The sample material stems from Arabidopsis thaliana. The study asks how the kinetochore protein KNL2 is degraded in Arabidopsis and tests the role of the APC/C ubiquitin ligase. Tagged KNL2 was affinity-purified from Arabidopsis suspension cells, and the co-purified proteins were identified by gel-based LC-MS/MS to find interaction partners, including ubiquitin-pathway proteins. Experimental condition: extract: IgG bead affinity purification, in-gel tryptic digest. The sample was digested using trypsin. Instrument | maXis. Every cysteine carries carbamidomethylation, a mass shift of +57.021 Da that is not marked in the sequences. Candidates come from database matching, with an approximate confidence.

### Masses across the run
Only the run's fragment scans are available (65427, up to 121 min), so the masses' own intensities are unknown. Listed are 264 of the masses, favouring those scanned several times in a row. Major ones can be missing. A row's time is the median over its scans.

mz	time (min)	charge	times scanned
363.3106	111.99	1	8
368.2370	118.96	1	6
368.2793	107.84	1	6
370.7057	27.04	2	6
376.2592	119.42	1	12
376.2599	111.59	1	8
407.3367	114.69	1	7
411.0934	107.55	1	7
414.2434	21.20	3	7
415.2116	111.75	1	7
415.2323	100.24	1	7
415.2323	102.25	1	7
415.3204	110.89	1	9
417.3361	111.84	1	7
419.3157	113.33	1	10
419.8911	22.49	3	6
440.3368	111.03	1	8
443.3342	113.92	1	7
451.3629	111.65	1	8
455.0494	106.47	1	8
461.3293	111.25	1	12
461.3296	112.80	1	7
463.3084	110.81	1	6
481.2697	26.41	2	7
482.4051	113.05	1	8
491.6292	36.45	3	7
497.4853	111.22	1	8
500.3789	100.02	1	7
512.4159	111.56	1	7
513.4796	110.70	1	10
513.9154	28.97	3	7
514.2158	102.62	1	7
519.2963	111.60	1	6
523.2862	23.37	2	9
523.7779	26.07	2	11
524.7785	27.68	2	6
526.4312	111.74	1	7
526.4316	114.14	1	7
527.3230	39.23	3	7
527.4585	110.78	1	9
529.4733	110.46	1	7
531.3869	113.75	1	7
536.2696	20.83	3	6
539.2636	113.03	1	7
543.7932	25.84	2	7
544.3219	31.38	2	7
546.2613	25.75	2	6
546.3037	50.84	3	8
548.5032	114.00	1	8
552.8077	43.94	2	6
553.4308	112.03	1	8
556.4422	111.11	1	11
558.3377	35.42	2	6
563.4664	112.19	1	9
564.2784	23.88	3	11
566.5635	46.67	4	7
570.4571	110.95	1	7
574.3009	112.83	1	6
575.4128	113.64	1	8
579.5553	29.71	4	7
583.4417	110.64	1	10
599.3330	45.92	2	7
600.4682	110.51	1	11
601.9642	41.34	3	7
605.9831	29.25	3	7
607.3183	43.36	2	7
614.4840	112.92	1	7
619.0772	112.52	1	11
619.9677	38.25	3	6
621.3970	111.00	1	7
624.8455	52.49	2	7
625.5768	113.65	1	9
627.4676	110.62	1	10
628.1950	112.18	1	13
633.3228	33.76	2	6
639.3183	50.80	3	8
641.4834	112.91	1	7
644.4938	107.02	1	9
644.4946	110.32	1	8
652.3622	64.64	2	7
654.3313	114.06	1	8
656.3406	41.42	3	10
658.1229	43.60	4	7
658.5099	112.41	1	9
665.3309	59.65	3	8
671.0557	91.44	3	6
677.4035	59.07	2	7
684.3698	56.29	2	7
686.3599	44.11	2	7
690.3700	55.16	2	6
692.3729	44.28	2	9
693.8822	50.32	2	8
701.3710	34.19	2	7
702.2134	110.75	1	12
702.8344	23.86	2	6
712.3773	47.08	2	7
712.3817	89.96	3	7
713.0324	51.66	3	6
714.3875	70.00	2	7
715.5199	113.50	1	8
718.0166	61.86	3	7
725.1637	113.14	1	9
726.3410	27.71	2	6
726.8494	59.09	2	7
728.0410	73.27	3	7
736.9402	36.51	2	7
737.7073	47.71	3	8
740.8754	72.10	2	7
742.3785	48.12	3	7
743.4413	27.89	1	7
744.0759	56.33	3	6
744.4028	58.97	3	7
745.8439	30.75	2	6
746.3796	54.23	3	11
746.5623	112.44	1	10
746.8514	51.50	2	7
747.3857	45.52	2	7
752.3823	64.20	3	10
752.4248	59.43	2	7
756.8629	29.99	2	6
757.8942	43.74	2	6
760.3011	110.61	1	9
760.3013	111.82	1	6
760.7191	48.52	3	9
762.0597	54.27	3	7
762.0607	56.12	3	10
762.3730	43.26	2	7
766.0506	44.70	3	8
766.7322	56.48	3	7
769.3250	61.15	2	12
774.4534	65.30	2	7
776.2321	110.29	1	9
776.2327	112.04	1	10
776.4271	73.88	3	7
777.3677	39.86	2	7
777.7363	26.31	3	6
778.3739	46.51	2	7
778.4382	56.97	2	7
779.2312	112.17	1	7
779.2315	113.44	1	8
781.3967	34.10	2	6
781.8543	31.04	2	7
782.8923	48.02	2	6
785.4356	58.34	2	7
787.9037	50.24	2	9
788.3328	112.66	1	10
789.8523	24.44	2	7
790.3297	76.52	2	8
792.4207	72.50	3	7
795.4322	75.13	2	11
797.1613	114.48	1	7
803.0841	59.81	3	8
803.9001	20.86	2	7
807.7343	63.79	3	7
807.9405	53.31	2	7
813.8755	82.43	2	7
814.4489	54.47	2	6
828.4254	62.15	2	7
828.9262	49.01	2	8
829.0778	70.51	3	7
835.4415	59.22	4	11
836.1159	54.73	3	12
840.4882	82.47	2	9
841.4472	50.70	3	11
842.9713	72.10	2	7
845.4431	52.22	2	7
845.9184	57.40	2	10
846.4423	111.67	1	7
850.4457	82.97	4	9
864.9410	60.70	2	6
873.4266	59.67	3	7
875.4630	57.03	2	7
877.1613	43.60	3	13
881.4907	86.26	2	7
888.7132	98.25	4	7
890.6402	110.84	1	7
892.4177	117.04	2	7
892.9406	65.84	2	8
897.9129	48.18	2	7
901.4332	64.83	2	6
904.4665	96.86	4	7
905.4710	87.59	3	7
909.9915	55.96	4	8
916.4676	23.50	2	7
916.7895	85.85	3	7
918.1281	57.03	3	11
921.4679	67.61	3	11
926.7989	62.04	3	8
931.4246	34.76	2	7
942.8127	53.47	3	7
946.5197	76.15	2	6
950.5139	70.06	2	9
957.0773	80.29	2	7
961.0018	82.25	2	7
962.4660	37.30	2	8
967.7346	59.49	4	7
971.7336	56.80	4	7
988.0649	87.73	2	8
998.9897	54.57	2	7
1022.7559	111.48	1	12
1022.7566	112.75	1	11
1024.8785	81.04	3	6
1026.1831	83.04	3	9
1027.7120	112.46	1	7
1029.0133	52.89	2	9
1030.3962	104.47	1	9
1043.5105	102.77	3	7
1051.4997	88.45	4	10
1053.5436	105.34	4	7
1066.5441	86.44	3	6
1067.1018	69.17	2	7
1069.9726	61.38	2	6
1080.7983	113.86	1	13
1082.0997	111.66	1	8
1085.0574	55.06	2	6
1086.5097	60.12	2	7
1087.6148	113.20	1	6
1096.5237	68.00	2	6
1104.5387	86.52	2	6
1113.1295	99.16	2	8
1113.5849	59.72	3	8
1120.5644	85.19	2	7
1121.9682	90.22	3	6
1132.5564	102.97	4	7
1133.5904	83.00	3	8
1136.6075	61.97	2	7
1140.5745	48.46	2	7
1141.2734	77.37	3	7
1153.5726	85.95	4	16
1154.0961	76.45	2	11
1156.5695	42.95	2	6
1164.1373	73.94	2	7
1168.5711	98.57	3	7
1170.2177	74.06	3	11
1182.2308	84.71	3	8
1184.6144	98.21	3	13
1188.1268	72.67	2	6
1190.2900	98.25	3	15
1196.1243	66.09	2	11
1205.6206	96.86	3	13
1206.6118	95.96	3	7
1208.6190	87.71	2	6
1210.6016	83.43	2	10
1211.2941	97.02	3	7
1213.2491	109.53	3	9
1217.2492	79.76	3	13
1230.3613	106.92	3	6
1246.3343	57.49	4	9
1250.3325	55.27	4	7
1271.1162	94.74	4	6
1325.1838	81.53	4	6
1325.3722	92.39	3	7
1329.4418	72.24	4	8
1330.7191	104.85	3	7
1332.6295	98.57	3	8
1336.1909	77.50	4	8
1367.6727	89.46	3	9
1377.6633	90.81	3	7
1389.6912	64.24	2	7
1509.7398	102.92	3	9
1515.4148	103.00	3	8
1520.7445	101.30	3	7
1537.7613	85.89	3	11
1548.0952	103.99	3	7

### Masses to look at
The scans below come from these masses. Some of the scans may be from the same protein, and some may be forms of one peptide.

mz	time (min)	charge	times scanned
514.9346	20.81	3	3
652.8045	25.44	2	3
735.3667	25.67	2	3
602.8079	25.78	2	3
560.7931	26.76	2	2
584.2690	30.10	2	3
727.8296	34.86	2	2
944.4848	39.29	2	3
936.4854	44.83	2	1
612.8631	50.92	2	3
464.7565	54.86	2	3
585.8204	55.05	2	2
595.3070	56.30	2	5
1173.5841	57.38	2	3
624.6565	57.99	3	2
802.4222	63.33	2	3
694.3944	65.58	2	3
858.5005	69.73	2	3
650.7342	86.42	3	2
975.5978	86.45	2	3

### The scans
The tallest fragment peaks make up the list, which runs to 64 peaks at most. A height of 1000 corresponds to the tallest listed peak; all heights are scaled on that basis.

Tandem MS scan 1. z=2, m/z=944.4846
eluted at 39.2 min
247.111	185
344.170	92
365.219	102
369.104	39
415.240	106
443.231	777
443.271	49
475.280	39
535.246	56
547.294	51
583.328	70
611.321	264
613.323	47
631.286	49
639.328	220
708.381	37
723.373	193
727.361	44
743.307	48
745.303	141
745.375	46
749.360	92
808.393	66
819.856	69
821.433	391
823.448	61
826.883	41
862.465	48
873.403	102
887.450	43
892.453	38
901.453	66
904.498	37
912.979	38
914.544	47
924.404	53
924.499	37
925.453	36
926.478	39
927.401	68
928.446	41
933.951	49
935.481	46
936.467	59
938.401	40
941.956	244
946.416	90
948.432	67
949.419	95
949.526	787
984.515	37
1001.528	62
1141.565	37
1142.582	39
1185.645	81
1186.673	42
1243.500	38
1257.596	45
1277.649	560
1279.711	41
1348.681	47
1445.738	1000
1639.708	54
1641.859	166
Top hit: VM(+15.99)PVPAPPPLPSAGNEGNK
Confidence in the match: good, 90%
Alternative assignments: none in contention
Protein: Protein YIP4b (YIP4B, Q93VH1)
Peak labels:
  873.403 y9
  1277.649 y13
  639.328 y13^2+
  1348.681 y14
  1445.738 y15
  723.373 y15^2+
  1641.859 y17
  821.433 y17^2+
  247.111 b2
  443.231 b4
  611.321 b6
  708.381 b7
  415.240 a4
  583.328 a6
  935.481 precursor-18^2+
  365.219 int PVPA

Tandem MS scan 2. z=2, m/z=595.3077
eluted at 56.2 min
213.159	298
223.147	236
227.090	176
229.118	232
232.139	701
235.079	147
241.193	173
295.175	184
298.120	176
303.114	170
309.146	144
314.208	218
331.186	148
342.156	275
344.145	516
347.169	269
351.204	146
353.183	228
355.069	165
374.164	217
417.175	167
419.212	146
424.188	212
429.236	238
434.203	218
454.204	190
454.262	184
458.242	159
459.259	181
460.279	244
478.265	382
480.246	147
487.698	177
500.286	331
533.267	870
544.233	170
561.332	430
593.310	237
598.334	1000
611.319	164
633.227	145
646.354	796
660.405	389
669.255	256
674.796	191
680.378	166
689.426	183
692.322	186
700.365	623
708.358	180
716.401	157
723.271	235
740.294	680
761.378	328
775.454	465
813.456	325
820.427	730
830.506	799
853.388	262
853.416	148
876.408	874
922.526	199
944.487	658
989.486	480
Top hit: SLLDDIVSN(+0.98)GR
Confidence in the match: firm, 99%
Alternative assignments: none in contention
Protein: Tubulin-folding cofactor D (TFCD, Q8L5R3)
Peak labels:
  232.139 y2
  347.169 y3
  434.203 y4
  533.267 y5
  646.354 y6
  761.378 y7
  876.408 y8
  989.486 y9
  314.208 b3
  429.236 b4
  417.175 y4-17
  344.145 int LDD

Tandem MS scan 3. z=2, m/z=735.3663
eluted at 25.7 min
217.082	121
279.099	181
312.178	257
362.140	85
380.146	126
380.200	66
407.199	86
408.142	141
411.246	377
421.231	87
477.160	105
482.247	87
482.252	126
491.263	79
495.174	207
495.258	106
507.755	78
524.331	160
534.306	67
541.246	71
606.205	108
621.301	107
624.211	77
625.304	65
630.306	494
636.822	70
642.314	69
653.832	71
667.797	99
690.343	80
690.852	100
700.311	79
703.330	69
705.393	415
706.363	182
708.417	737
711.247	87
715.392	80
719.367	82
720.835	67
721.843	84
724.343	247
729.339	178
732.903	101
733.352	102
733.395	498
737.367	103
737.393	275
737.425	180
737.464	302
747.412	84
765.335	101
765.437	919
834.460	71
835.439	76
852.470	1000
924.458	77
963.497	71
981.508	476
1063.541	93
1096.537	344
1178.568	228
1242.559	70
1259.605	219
Top hit: YKDGDSVPLYANK
Confidence in the match: good, 90%
Alternative assignments: none in contention
Protein: Transmembrane 9 superfamily member 3 (TMN3, Q9ZPS7)
Peak labels:
  495.258 y4
  705.393 y6
  1063.541 y10
  1178.568 y11
  653.832 y12^2+
  407.199 b3
  765.335 b7

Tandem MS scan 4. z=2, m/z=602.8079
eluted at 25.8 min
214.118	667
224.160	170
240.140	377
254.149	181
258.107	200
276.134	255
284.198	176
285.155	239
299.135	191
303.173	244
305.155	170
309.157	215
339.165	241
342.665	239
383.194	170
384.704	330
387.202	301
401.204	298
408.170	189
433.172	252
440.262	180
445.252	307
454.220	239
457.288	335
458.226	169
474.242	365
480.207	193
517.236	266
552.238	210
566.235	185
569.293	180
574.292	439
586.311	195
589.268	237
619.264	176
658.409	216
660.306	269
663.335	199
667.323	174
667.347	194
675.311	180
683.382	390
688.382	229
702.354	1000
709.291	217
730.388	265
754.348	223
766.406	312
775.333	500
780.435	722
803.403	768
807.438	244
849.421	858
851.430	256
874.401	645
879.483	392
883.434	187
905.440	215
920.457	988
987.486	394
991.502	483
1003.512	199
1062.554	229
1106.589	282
Top hit: AAAAAFQENVGR
Confidence in the match: firm, 99%
Alternative assignments: none in contention
Protein: Tubulin-folding cofactor D (TFCD, Q8L5R3)
Peak labels:
  445.252 y4
  574.292 y5
  702.354 y6
  849.421 y7
  920.457 y8
  991.502 y9
  214.118 b3
  285.155 b4
  874.401 b9

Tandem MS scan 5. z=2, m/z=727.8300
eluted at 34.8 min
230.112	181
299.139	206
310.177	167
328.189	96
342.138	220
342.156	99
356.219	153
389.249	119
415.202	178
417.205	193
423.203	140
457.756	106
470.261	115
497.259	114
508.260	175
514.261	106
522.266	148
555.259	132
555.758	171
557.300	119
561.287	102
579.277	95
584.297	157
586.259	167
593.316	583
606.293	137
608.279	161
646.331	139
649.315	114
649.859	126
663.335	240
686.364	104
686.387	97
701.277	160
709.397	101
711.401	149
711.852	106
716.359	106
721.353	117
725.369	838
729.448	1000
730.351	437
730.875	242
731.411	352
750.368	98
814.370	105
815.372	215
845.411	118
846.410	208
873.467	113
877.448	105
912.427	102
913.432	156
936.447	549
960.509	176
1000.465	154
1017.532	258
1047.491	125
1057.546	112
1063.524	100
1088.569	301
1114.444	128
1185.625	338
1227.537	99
Top hit: YYQSVIDEM(+15.99)YK
Confidence in the match: good, 90%
Alternative assignments: none in contention
Protein: Long chain acyl-CoA synthetase 4 (LACS4, Q9T0A0)
Peak labels:
  310.177 y2
  586.259 y4
  701.277 y5
  814.370 y6
  913.432 y7
  1000.465 y8
  342.138 y5-18^2+
  750.368 y6-64
  555.758 y9-18^2+
  299.139 a2

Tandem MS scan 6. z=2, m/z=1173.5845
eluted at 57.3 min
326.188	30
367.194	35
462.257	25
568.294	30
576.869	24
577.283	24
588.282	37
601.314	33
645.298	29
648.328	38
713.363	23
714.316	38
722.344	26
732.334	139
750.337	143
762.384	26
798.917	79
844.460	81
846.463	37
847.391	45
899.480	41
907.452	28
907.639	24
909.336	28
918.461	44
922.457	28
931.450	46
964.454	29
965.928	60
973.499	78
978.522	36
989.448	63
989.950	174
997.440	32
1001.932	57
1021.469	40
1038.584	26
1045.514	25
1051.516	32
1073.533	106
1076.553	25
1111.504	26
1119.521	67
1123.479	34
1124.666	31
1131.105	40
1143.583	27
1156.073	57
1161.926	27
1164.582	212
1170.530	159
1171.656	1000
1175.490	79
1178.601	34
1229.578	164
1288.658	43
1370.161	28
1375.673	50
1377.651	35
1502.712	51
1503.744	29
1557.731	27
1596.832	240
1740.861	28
Top hit: SIGGSGFGSPPNTLTEPVWDTVK
Confidence in the match: good, 90%
Alternative assignments: none in contention
Protein: Protein YIP4b (YIP4B, Q93VH1)
Peak labels:
  462.257 y4
  648.328 y5
  844.460 y7
  973.499 y8
  1288.658 y11
  1596.832 y14
  798.917 y14^2+
  1740.861 y16
  1073.533 y21^2+
  750.337 b9
  847.391 b10
  1502.712 b16
  588.282 b7-18
  645.298 b8-18
  732.334 b9-18
  722.344 a9
  1164.582 precursor-18^2+

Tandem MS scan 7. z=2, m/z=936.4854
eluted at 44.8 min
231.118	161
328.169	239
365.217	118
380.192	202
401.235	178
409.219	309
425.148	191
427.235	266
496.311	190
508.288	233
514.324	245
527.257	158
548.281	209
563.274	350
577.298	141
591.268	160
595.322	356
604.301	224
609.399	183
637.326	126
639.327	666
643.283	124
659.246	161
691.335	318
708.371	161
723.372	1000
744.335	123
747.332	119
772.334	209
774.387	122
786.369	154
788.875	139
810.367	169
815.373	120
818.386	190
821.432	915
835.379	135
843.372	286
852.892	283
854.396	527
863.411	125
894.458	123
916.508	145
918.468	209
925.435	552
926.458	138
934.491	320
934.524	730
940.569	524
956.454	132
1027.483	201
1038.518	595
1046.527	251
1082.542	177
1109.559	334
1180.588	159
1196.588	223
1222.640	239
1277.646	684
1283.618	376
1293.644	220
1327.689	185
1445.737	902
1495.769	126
Against scan 1, the neutral mass is about 16.00 Da lighter. Recurring here: scan 1's y13, y13^2+, y15, y15^2+ and y17^2+. Moved by the same mass: scan 1's b2 to 231.118, b4 to 427.235, b6 to 595.322.
Top hit: VMPVPAPPPLPSAGNEGNK
Confidence in the match: good, 90%
Alternative assignments: none in contention
Protein: Protein YIP4b (YIP4B, Q93VH1)
Peak labels:
  1180.588 y12
  1277.646 y13
  639.327 y13^2+
  1445.737 y15
  723.372 y15^2+
  821.432 y17^2+
  231.118 b2
  328.169 b3
  427.235 b4
  595.322 b6
  365.217 int PVPA

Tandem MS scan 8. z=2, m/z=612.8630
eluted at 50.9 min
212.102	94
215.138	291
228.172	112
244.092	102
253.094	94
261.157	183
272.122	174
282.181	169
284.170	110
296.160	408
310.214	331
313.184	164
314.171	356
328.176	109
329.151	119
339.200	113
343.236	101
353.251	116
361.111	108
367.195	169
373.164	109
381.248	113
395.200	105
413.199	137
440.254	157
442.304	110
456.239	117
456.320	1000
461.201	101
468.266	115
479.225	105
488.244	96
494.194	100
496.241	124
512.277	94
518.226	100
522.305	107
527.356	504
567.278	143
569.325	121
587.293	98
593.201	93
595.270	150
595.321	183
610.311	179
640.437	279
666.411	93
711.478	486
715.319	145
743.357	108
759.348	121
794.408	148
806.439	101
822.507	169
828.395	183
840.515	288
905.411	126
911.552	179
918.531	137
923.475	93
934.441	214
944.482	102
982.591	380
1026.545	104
Top hit: ELAAEALAPLVK
Confidence in the match: firm, 99%
Alternative assignments: none in contention
Protein: Tubulin-folding cofactor D (TFCD, Q8L5R3)
Peak labels:
  456.320 y4
  527.356 y5
  640.437 y6
  711.478 y7
  840.515 y8
  911.552 y9
  982.591 y10
  314.171 b3
  228.172 y2-18
  822.507 y8-18
  296.160 b3-18
  367.195 b4-18
  496.241 b5-18
  567.278 b6-18
  215.138 a2
  272.122 int AAE
  282.181 int LAP
  310.214 int PLV
  381.248 int APLV

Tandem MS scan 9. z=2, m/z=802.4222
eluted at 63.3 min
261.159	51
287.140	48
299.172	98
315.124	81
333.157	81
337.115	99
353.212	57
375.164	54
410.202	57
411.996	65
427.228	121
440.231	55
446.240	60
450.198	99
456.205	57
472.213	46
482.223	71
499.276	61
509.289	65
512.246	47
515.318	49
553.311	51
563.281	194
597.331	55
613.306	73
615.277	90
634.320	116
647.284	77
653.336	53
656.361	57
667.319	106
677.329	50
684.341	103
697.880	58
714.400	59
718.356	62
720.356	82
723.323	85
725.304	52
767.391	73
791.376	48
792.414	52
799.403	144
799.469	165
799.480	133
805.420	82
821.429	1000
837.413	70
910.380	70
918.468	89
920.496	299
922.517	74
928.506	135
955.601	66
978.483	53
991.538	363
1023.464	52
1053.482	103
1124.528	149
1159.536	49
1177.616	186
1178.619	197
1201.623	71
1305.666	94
Top hit: ANLQWAVPAFSFPR
Confidence in the match: good, 90%
Alternative assignments: none in contention
Protein: Tubulin-folding cofactor D (TFCD, Q8L5R3)
Peak labels:
  653.336 y5
  821.429 y7
  920.496 y8
  991.538 y9
  1177.616 y10
  1305.666 y11
  299.172 b3
  427.228 b4
  613.306 b5
  684.341 b6
  410.202 b4-17
  667.319 b6-17
  1178.619 y10 M+1

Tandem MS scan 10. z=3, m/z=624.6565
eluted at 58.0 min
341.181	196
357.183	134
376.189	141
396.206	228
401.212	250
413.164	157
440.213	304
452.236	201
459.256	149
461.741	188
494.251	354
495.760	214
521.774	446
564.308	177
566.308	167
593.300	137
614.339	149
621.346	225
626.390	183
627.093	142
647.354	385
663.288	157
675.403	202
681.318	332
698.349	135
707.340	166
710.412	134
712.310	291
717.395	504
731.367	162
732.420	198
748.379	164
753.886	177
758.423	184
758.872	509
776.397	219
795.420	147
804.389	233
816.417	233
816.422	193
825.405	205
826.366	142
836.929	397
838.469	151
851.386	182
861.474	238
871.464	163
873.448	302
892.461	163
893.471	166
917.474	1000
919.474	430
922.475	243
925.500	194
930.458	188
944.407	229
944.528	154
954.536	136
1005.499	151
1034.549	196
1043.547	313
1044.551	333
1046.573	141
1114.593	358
Top hit: LELCELAGLDHEVVFK
Confidence in the match: good, 90%
Alternative assignments: none in contention
Protein: Tubulin-folding cofactor D (TFCD, Q8L5R3)
Peak labels:
  758.423 y6
  873.448 y7
  1043.547 y9
  1114.593 y10
  614.339 y11^2+
  758.872 y13^2+
  731.367 b13-18^2+
  1044.551 y9 M+1

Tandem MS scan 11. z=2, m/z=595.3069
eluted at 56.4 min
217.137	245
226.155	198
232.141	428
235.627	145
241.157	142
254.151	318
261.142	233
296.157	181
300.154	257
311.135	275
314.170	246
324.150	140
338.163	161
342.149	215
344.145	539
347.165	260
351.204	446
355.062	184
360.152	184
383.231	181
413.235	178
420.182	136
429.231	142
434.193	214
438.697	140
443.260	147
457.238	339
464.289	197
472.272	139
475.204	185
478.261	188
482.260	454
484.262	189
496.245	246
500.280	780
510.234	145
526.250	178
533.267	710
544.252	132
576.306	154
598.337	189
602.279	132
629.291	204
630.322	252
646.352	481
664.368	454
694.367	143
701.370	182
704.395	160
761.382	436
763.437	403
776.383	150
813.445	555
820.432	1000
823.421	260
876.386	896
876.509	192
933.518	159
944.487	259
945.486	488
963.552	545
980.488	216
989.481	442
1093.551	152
The same precursor as scan 2 and at about the same time. Shared peaks include that scan's b4, y2, y3, y4, y5, y6, y7 and y9.
Top hit: SLLDDIVSN(+0.98)GR
Confidence in the match: firm, 99%
Alternative assignments: none in contention
Protein: Tubulin-folding cofactor D (TFCD, Q8L5R3)
Peak labels:
  232.141 y2
  347.165 y3
  434.193 y4
  533.267 y5
  646.352 y6
  761.382 y7
  876.386 y8
  438.697 y8^2+
  989.481 y9
  429.231 b4
  544.252 b5
  526.250 b5-18

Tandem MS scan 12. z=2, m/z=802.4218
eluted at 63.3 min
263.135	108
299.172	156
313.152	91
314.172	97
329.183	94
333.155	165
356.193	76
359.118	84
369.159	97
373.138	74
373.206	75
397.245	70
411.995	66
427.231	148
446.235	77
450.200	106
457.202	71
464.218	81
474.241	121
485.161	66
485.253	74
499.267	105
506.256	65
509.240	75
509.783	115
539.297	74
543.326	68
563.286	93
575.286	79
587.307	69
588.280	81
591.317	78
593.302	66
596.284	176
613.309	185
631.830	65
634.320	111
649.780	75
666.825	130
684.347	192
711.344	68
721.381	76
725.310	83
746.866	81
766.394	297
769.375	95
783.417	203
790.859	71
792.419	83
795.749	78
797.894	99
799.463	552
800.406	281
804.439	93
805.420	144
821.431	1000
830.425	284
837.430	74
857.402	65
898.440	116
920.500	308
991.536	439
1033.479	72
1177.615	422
Same precursor as scan 9 and at about the same time. The peaks in common include that scan's b3, b4, b5, b6, y7, y8, y9 and y10.
Top hit: ANLQWAVPAFSFPR
Confidence in the match: good, 90%
Alternative assignments: none in contention
Protein: Tubulin-folding cofactor D (TFCD, Q8L5R3)
Peak labels:
  821.431 y7
  920.500 y8
  991.536 y9
  1177.615 y10
  299.172 b3
  427.231 b4
  613.309 b5
  684.347 b6
  783.417 b7
  596.284 b5-17
  766.394 b7-17
  356.193 int NLQ
  485.253 int QWAV
  499.267 int LQWA

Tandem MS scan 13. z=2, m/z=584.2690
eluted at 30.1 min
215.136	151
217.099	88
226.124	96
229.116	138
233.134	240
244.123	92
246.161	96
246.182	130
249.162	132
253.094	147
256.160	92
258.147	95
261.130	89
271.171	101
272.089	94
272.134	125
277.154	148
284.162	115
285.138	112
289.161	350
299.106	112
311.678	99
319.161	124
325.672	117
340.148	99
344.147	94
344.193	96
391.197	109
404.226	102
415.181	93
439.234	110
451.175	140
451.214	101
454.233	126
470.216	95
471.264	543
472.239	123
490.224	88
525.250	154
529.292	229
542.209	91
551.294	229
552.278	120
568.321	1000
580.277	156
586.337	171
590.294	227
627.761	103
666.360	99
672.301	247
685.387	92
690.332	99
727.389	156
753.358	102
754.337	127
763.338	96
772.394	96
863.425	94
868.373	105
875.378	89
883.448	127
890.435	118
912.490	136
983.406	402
Top hit: ALDDYSVDNR
Confidence in the match: good, 90%
Alternative assignments: none in contention
Protein: Tubulin-folding cofactor D (TFCD, Q8L5R3)
Peak labels:
  289.161 y2
  590.294 y5
  753.358 y6
  868.373 y7
  983.406 y8
  415.181 b4
  272.134 y2-17

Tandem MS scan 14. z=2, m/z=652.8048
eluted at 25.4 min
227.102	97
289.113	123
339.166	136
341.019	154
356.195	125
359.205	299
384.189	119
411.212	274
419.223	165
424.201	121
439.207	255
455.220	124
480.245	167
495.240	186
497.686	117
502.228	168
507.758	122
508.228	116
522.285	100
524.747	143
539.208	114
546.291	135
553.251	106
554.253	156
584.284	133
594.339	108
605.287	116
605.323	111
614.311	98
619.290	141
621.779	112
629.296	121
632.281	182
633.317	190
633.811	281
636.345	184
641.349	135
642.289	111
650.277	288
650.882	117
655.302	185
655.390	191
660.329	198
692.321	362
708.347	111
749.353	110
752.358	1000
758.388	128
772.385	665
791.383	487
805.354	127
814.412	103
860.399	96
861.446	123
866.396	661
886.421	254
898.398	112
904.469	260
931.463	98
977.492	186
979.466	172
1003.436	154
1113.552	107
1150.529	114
Top hit: GPFHNPSETYR
Confidence in the match: firm, 99%
Alternative assignments: none in contention
Protein: Transmembrane 9 superfamily member 3 (TMN3, Q9ZPS7) (or a close relative)
Peak labels:
  655.302 y5
  752.358 y6
  866.396 y7
  502.228 y8^2+
  1150.529 y9
  439.207 b4
  553.251 b5
  411.212 a4

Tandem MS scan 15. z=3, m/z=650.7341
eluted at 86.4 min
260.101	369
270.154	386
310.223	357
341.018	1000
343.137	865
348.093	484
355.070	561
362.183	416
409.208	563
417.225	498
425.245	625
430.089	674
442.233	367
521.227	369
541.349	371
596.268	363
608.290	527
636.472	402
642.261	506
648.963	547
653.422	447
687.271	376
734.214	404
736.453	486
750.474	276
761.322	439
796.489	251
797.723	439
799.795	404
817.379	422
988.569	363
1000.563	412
Top hit: VLLDVLPIVLNDVTVLSK
Confidence in the match: tentative, 60%
Alternative assignments: none in contention
Protein: Tubulin-folding cofactor D (TFCD, Q8L5R3), if the peptide is right
Peak labels:
  988.569 y9
  653.422 b6
  750.474 b7

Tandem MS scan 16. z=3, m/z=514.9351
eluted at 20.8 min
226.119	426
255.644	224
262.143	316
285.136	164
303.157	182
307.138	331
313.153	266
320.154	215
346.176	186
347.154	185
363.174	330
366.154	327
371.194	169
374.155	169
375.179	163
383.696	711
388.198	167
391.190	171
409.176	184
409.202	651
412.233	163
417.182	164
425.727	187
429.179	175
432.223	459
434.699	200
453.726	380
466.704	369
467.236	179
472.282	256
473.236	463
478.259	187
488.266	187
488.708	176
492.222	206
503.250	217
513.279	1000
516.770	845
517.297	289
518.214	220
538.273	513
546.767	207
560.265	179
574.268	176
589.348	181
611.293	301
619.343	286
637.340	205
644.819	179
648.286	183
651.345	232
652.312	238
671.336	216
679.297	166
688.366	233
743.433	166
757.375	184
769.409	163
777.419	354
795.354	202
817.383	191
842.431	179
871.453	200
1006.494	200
Top hit: KGQSHVEASPLFDK
Confidence in the match: good, 90%
Alternative assignments: none in contention
Protein: Long chain acyl-CoA synthetase 4 (LACS4, Q9T0A0)
Peak labels:
  262.143 y2
  409.202 y3
  619.343 y5
  777.419 y7
  453.726 y8^2+
  538.273 b5
  637.340 b6
  383.696 b7^2+
  391.190 y3-18
  688.366 y6-18
  375.179 b7-17^2+
  473.236 int PLFD

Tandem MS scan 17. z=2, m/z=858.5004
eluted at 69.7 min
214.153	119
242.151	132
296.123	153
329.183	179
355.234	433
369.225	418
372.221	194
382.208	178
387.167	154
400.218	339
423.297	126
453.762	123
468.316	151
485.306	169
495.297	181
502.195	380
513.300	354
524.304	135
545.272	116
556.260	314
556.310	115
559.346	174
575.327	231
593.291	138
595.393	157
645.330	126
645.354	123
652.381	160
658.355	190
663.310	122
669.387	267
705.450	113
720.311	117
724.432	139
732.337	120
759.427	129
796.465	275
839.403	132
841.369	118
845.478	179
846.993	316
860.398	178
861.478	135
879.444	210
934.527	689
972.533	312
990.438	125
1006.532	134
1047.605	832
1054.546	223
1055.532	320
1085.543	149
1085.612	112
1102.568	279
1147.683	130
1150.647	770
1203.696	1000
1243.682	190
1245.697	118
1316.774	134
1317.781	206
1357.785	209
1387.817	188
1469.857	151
Top hit: GSALALGVLPYELLTAK
Confidence in the match: good, 90%
Alternative assignments: none in contention
Protein: Tubulin-folding cofactor D (TFCD, Q8L5R3)
Peak labels:
  934.527 y8
  1047.605 y9
  524.304 y9^2+
  1203.696 y11
  1316.774 y12
  1387.817 y13
  329.183 b4
  400.218 b5
  513.300 b6
  669.387 b8
  382.208 b5-18
  495.297 b6-18
  372.221 a5
  485.306 a6
  242.151 int ALG
  355.234 int LALG
  1317.781 y12 M+1

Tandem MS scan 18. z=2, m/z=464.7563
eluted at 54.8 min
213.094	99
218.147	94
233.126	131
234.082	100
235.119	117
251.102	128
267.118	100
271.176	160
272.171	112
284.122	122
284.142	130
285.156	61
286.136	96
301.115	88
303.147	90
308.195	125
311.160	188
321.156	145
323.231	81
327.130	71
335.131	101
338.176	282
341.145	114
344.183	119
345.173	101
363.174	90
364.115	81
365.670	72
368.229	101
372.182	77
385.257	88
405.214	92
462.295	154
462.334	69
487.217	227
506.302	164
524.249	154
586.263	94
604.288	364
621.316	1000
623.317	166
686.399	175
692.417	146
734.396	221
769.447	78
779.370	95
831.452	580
Top hit: PPLPWYR
Confidence in the match: good, 95%
Alternative assignments: none in contention
Protein: Transmembrane 9 superfamily member 3 (TMN3, Q9ZPS7) (or a close relative)
Peak labels:
  338.176 y2
  621.316 y4
  311.160 y4^2+
  734.396 y5
  831.452 y6
  308.195 b3
  321.156 y2-17
  604.288 y4-17

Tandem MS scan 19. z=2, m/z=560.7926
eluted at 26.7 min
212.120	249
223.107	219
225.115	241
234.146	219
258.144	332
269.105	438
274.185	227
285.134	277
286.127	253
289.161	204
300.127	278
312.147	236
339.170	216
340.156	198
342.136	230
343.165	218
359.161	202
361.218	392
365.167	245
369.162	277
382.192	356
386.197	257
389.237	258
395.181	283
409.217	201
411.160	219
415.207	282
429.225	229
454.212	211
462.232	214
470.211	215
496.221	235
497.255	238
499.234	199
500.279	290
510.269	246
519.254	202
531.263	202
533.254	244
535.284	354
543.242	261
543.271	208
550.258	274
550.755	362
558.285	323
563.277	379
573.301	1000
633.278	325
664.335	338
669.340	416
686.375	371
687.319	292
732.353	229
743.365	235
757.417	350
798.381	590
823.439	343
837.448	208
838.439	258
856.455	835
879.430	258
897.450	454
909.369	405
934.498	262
Top hit: HFANYVLEK
Confidence in the match: tentative, 40%
Alternative assignments: none in contention
Protein: Tubulin-folding cofactor D (TFCD, Q8L5R3), if the peptide is right
Peak labels:
  389.237 y3
  285.134 b2
  470.211 b4
  633.278 b5
  732.353 b6
  258.144 y2-18

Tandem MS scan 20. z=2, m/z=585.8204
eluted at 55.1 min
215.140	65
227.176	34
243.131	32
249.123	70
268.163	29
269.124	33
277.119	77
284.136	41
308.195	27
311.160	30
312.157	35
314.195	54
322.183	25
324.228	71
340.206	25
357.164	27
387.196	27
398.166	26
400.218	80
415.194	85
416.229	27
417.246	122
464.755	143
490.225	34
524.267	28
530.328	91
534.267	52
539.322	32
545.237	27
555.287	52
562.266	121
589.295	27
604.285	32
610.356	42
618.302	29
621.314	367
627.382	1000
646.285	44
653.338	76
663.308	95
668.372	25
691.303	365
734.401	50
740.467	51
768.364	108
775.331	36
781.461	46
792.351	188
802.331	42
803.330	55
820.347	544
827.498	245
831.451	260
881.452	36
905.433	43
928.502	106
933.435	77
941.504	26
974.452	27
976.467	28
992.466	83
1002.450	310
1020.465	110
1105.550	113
Compared with scan 18, the neutral mass is about 242.13 Da heavier. Shared peaks include scan 18's y4, y4^2+, y5 and y6.
Top hit: EIPPLPWYR
Confidence in the match: firm, 99%
Alternative assignments: none in contention
Protein: Transmembrane 9 superfamily member 3 (TMN3, Q9ZPS7) (or a close relative)
Peak labels:
  621.314 y4
  311.160 y4^2+
  734.401 y5
  831.451 y6
  416.229 y6^2+
  928.502 y7
  464.755 y7^2+
  243.131 b2
  604.285 y4-17
  215.140 a2

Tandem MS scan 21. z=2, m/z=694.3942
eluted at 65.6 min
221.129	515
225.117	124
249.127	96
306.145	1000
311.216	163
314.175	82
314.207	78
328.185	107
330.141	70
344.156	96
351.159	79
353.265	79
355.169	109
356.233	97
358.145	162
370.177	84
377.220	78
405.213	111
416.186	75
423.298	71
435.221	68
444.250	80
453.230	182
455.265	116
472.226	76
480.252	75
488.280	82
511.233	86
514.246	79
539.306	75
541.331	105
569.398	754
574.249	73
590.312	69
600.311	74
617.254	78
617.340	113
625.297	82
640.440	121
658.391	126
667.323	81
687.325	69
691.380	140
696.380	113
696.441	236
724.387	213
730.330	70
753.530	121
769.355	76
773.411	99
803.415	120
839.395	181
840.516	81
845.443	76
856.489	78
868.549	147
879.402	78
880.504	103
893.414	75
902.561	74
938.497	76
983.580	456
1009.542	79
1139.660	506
Top hit: TFGVDDLAPLVLK
Confidence in the match: firm, 99%
Alternative assignments: none in contention
Protein: Tubulin-folding cofactor D (TFCD, Q8L5R3)
Peak labels:
  569.398 y5
  640.440 y6
  753.530 y7
  868.549 y8
  983.580 y9
  1139.660 y11
  249.127 b2
  306.145 b3
  405.213 b4
  617.254 b6-18
  730.330 b7-18
  221.129 a2
  377.220 a4
  423.298 int PLVL

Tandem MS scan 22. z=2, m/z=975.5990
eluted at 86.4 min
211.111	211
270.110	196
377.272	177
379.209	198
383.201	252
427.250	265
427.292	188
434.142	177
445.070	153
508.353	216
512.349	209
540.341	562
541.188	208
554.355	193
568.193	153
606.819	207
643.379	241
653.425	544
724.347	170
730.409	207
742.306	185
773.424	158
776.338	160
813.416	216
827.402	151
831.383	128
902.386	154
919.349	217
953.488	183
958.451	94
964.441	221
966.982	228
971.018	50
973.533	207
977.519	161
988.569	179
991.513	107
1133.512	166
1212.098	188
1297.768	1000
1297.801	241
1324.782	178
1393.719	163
Top hit: VLLDVLPIVLNDVTVLSK
Confidence in the match: tentative, 60%
Alternative assignments: none in contention
Protein: Tubulin-folding cofactor D (TFCD, Q8L5R3), if the peptide is right
Peak labels:
  988.569 y9
  1297.768 y12
  540.341 b5
  653.425 b6

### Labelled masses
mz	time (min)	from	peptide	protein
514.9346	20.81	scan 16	KGQSHVEASPLFDK	LACS4
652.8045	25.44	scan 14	GPFHNPSETYR	TMN3 (or a close relative)
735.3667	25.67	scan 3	YKDGDSVPLYANK	TMN3
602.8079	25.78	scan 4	AAAAAFQENVGR	TFCD
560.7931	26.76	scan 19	HFANYVLEK (only a guess)	TFCD, if the peptide is right
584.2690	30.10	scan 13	ALDDYSVDNR	TFCD
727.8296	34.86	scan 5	YYQSVIDEM(+15.99)YK	LACS4
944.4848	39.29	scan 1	VM(+15.99)PVPAPPPLPSAGNEGNK	YIP4B
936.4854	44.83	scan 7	VMPVPAPPPLPSAGNEGNK	YIP4B
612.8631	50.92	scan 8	ELAAEALAPLVK	TFCD
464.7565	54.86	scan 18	PPLPWYR	TMN3 (or a close relative)
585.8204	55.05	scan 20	EIPPLPWYR	TMN3 (or a close relative)
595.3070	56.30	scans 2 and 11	SLLDDIVSN(+0.98)GR	TFCD
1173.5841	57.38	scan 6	SIGGSGFGSPPNTLTEPVWDTVK	YIP4B
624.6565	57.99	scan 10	LELCELAGLDHEVVFK	TFCD
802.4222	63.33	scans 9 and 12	ANLQWAVPAFSFPR	TFCD
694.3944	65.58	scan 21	TFGVDDLAPLVLK	TFCD
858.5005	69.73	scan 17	GSALALGVLPYELLTAK	TFCD
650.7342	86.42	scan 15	VLLDVLPIVLNDVTVLSK (uncertain)	TFCD, if the peptide is right
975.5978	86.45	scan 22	VLLDVLPIVLNDVTVLSK (uncertain)	TFCD, if the peptide is right

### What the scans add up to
- Scans 1, 6 and 7: 2 peptides of Protein YIP4b (YIP4B, Q93VH1). These scans cover residues 74-115 of its 280 residues.
- Scans 2, 4, 8, 9, 10, 11, 12, 13, 17 and 21: 8 peptides of Tubulin-folding cofactor D (TFCD, Q8L5R3). These scans cover residues 49-59, 205-217, 546-557, 618-629, 790-806, 876-885, 986-999 and 1207-1222 of its 1254 residues. Scans 15, 19 and 22 may belong here too.
- Scans 3, 14, 18 and 20: 4 peptides of Transmembrane 9 superfamily member 3 (TMN3, Q9ZPS7). These scans cover residues 31-43, 45-55 and 439-447 of its 592 residues. 3 of the peptides could also come from a close relative.
- Scans 5 and 16: 2 peptides of Long chain acyl-CoA synthetase 4 (LACS4, Q9T0A0). These scans cover residues 361-374 and 646-656 of its 666 residues.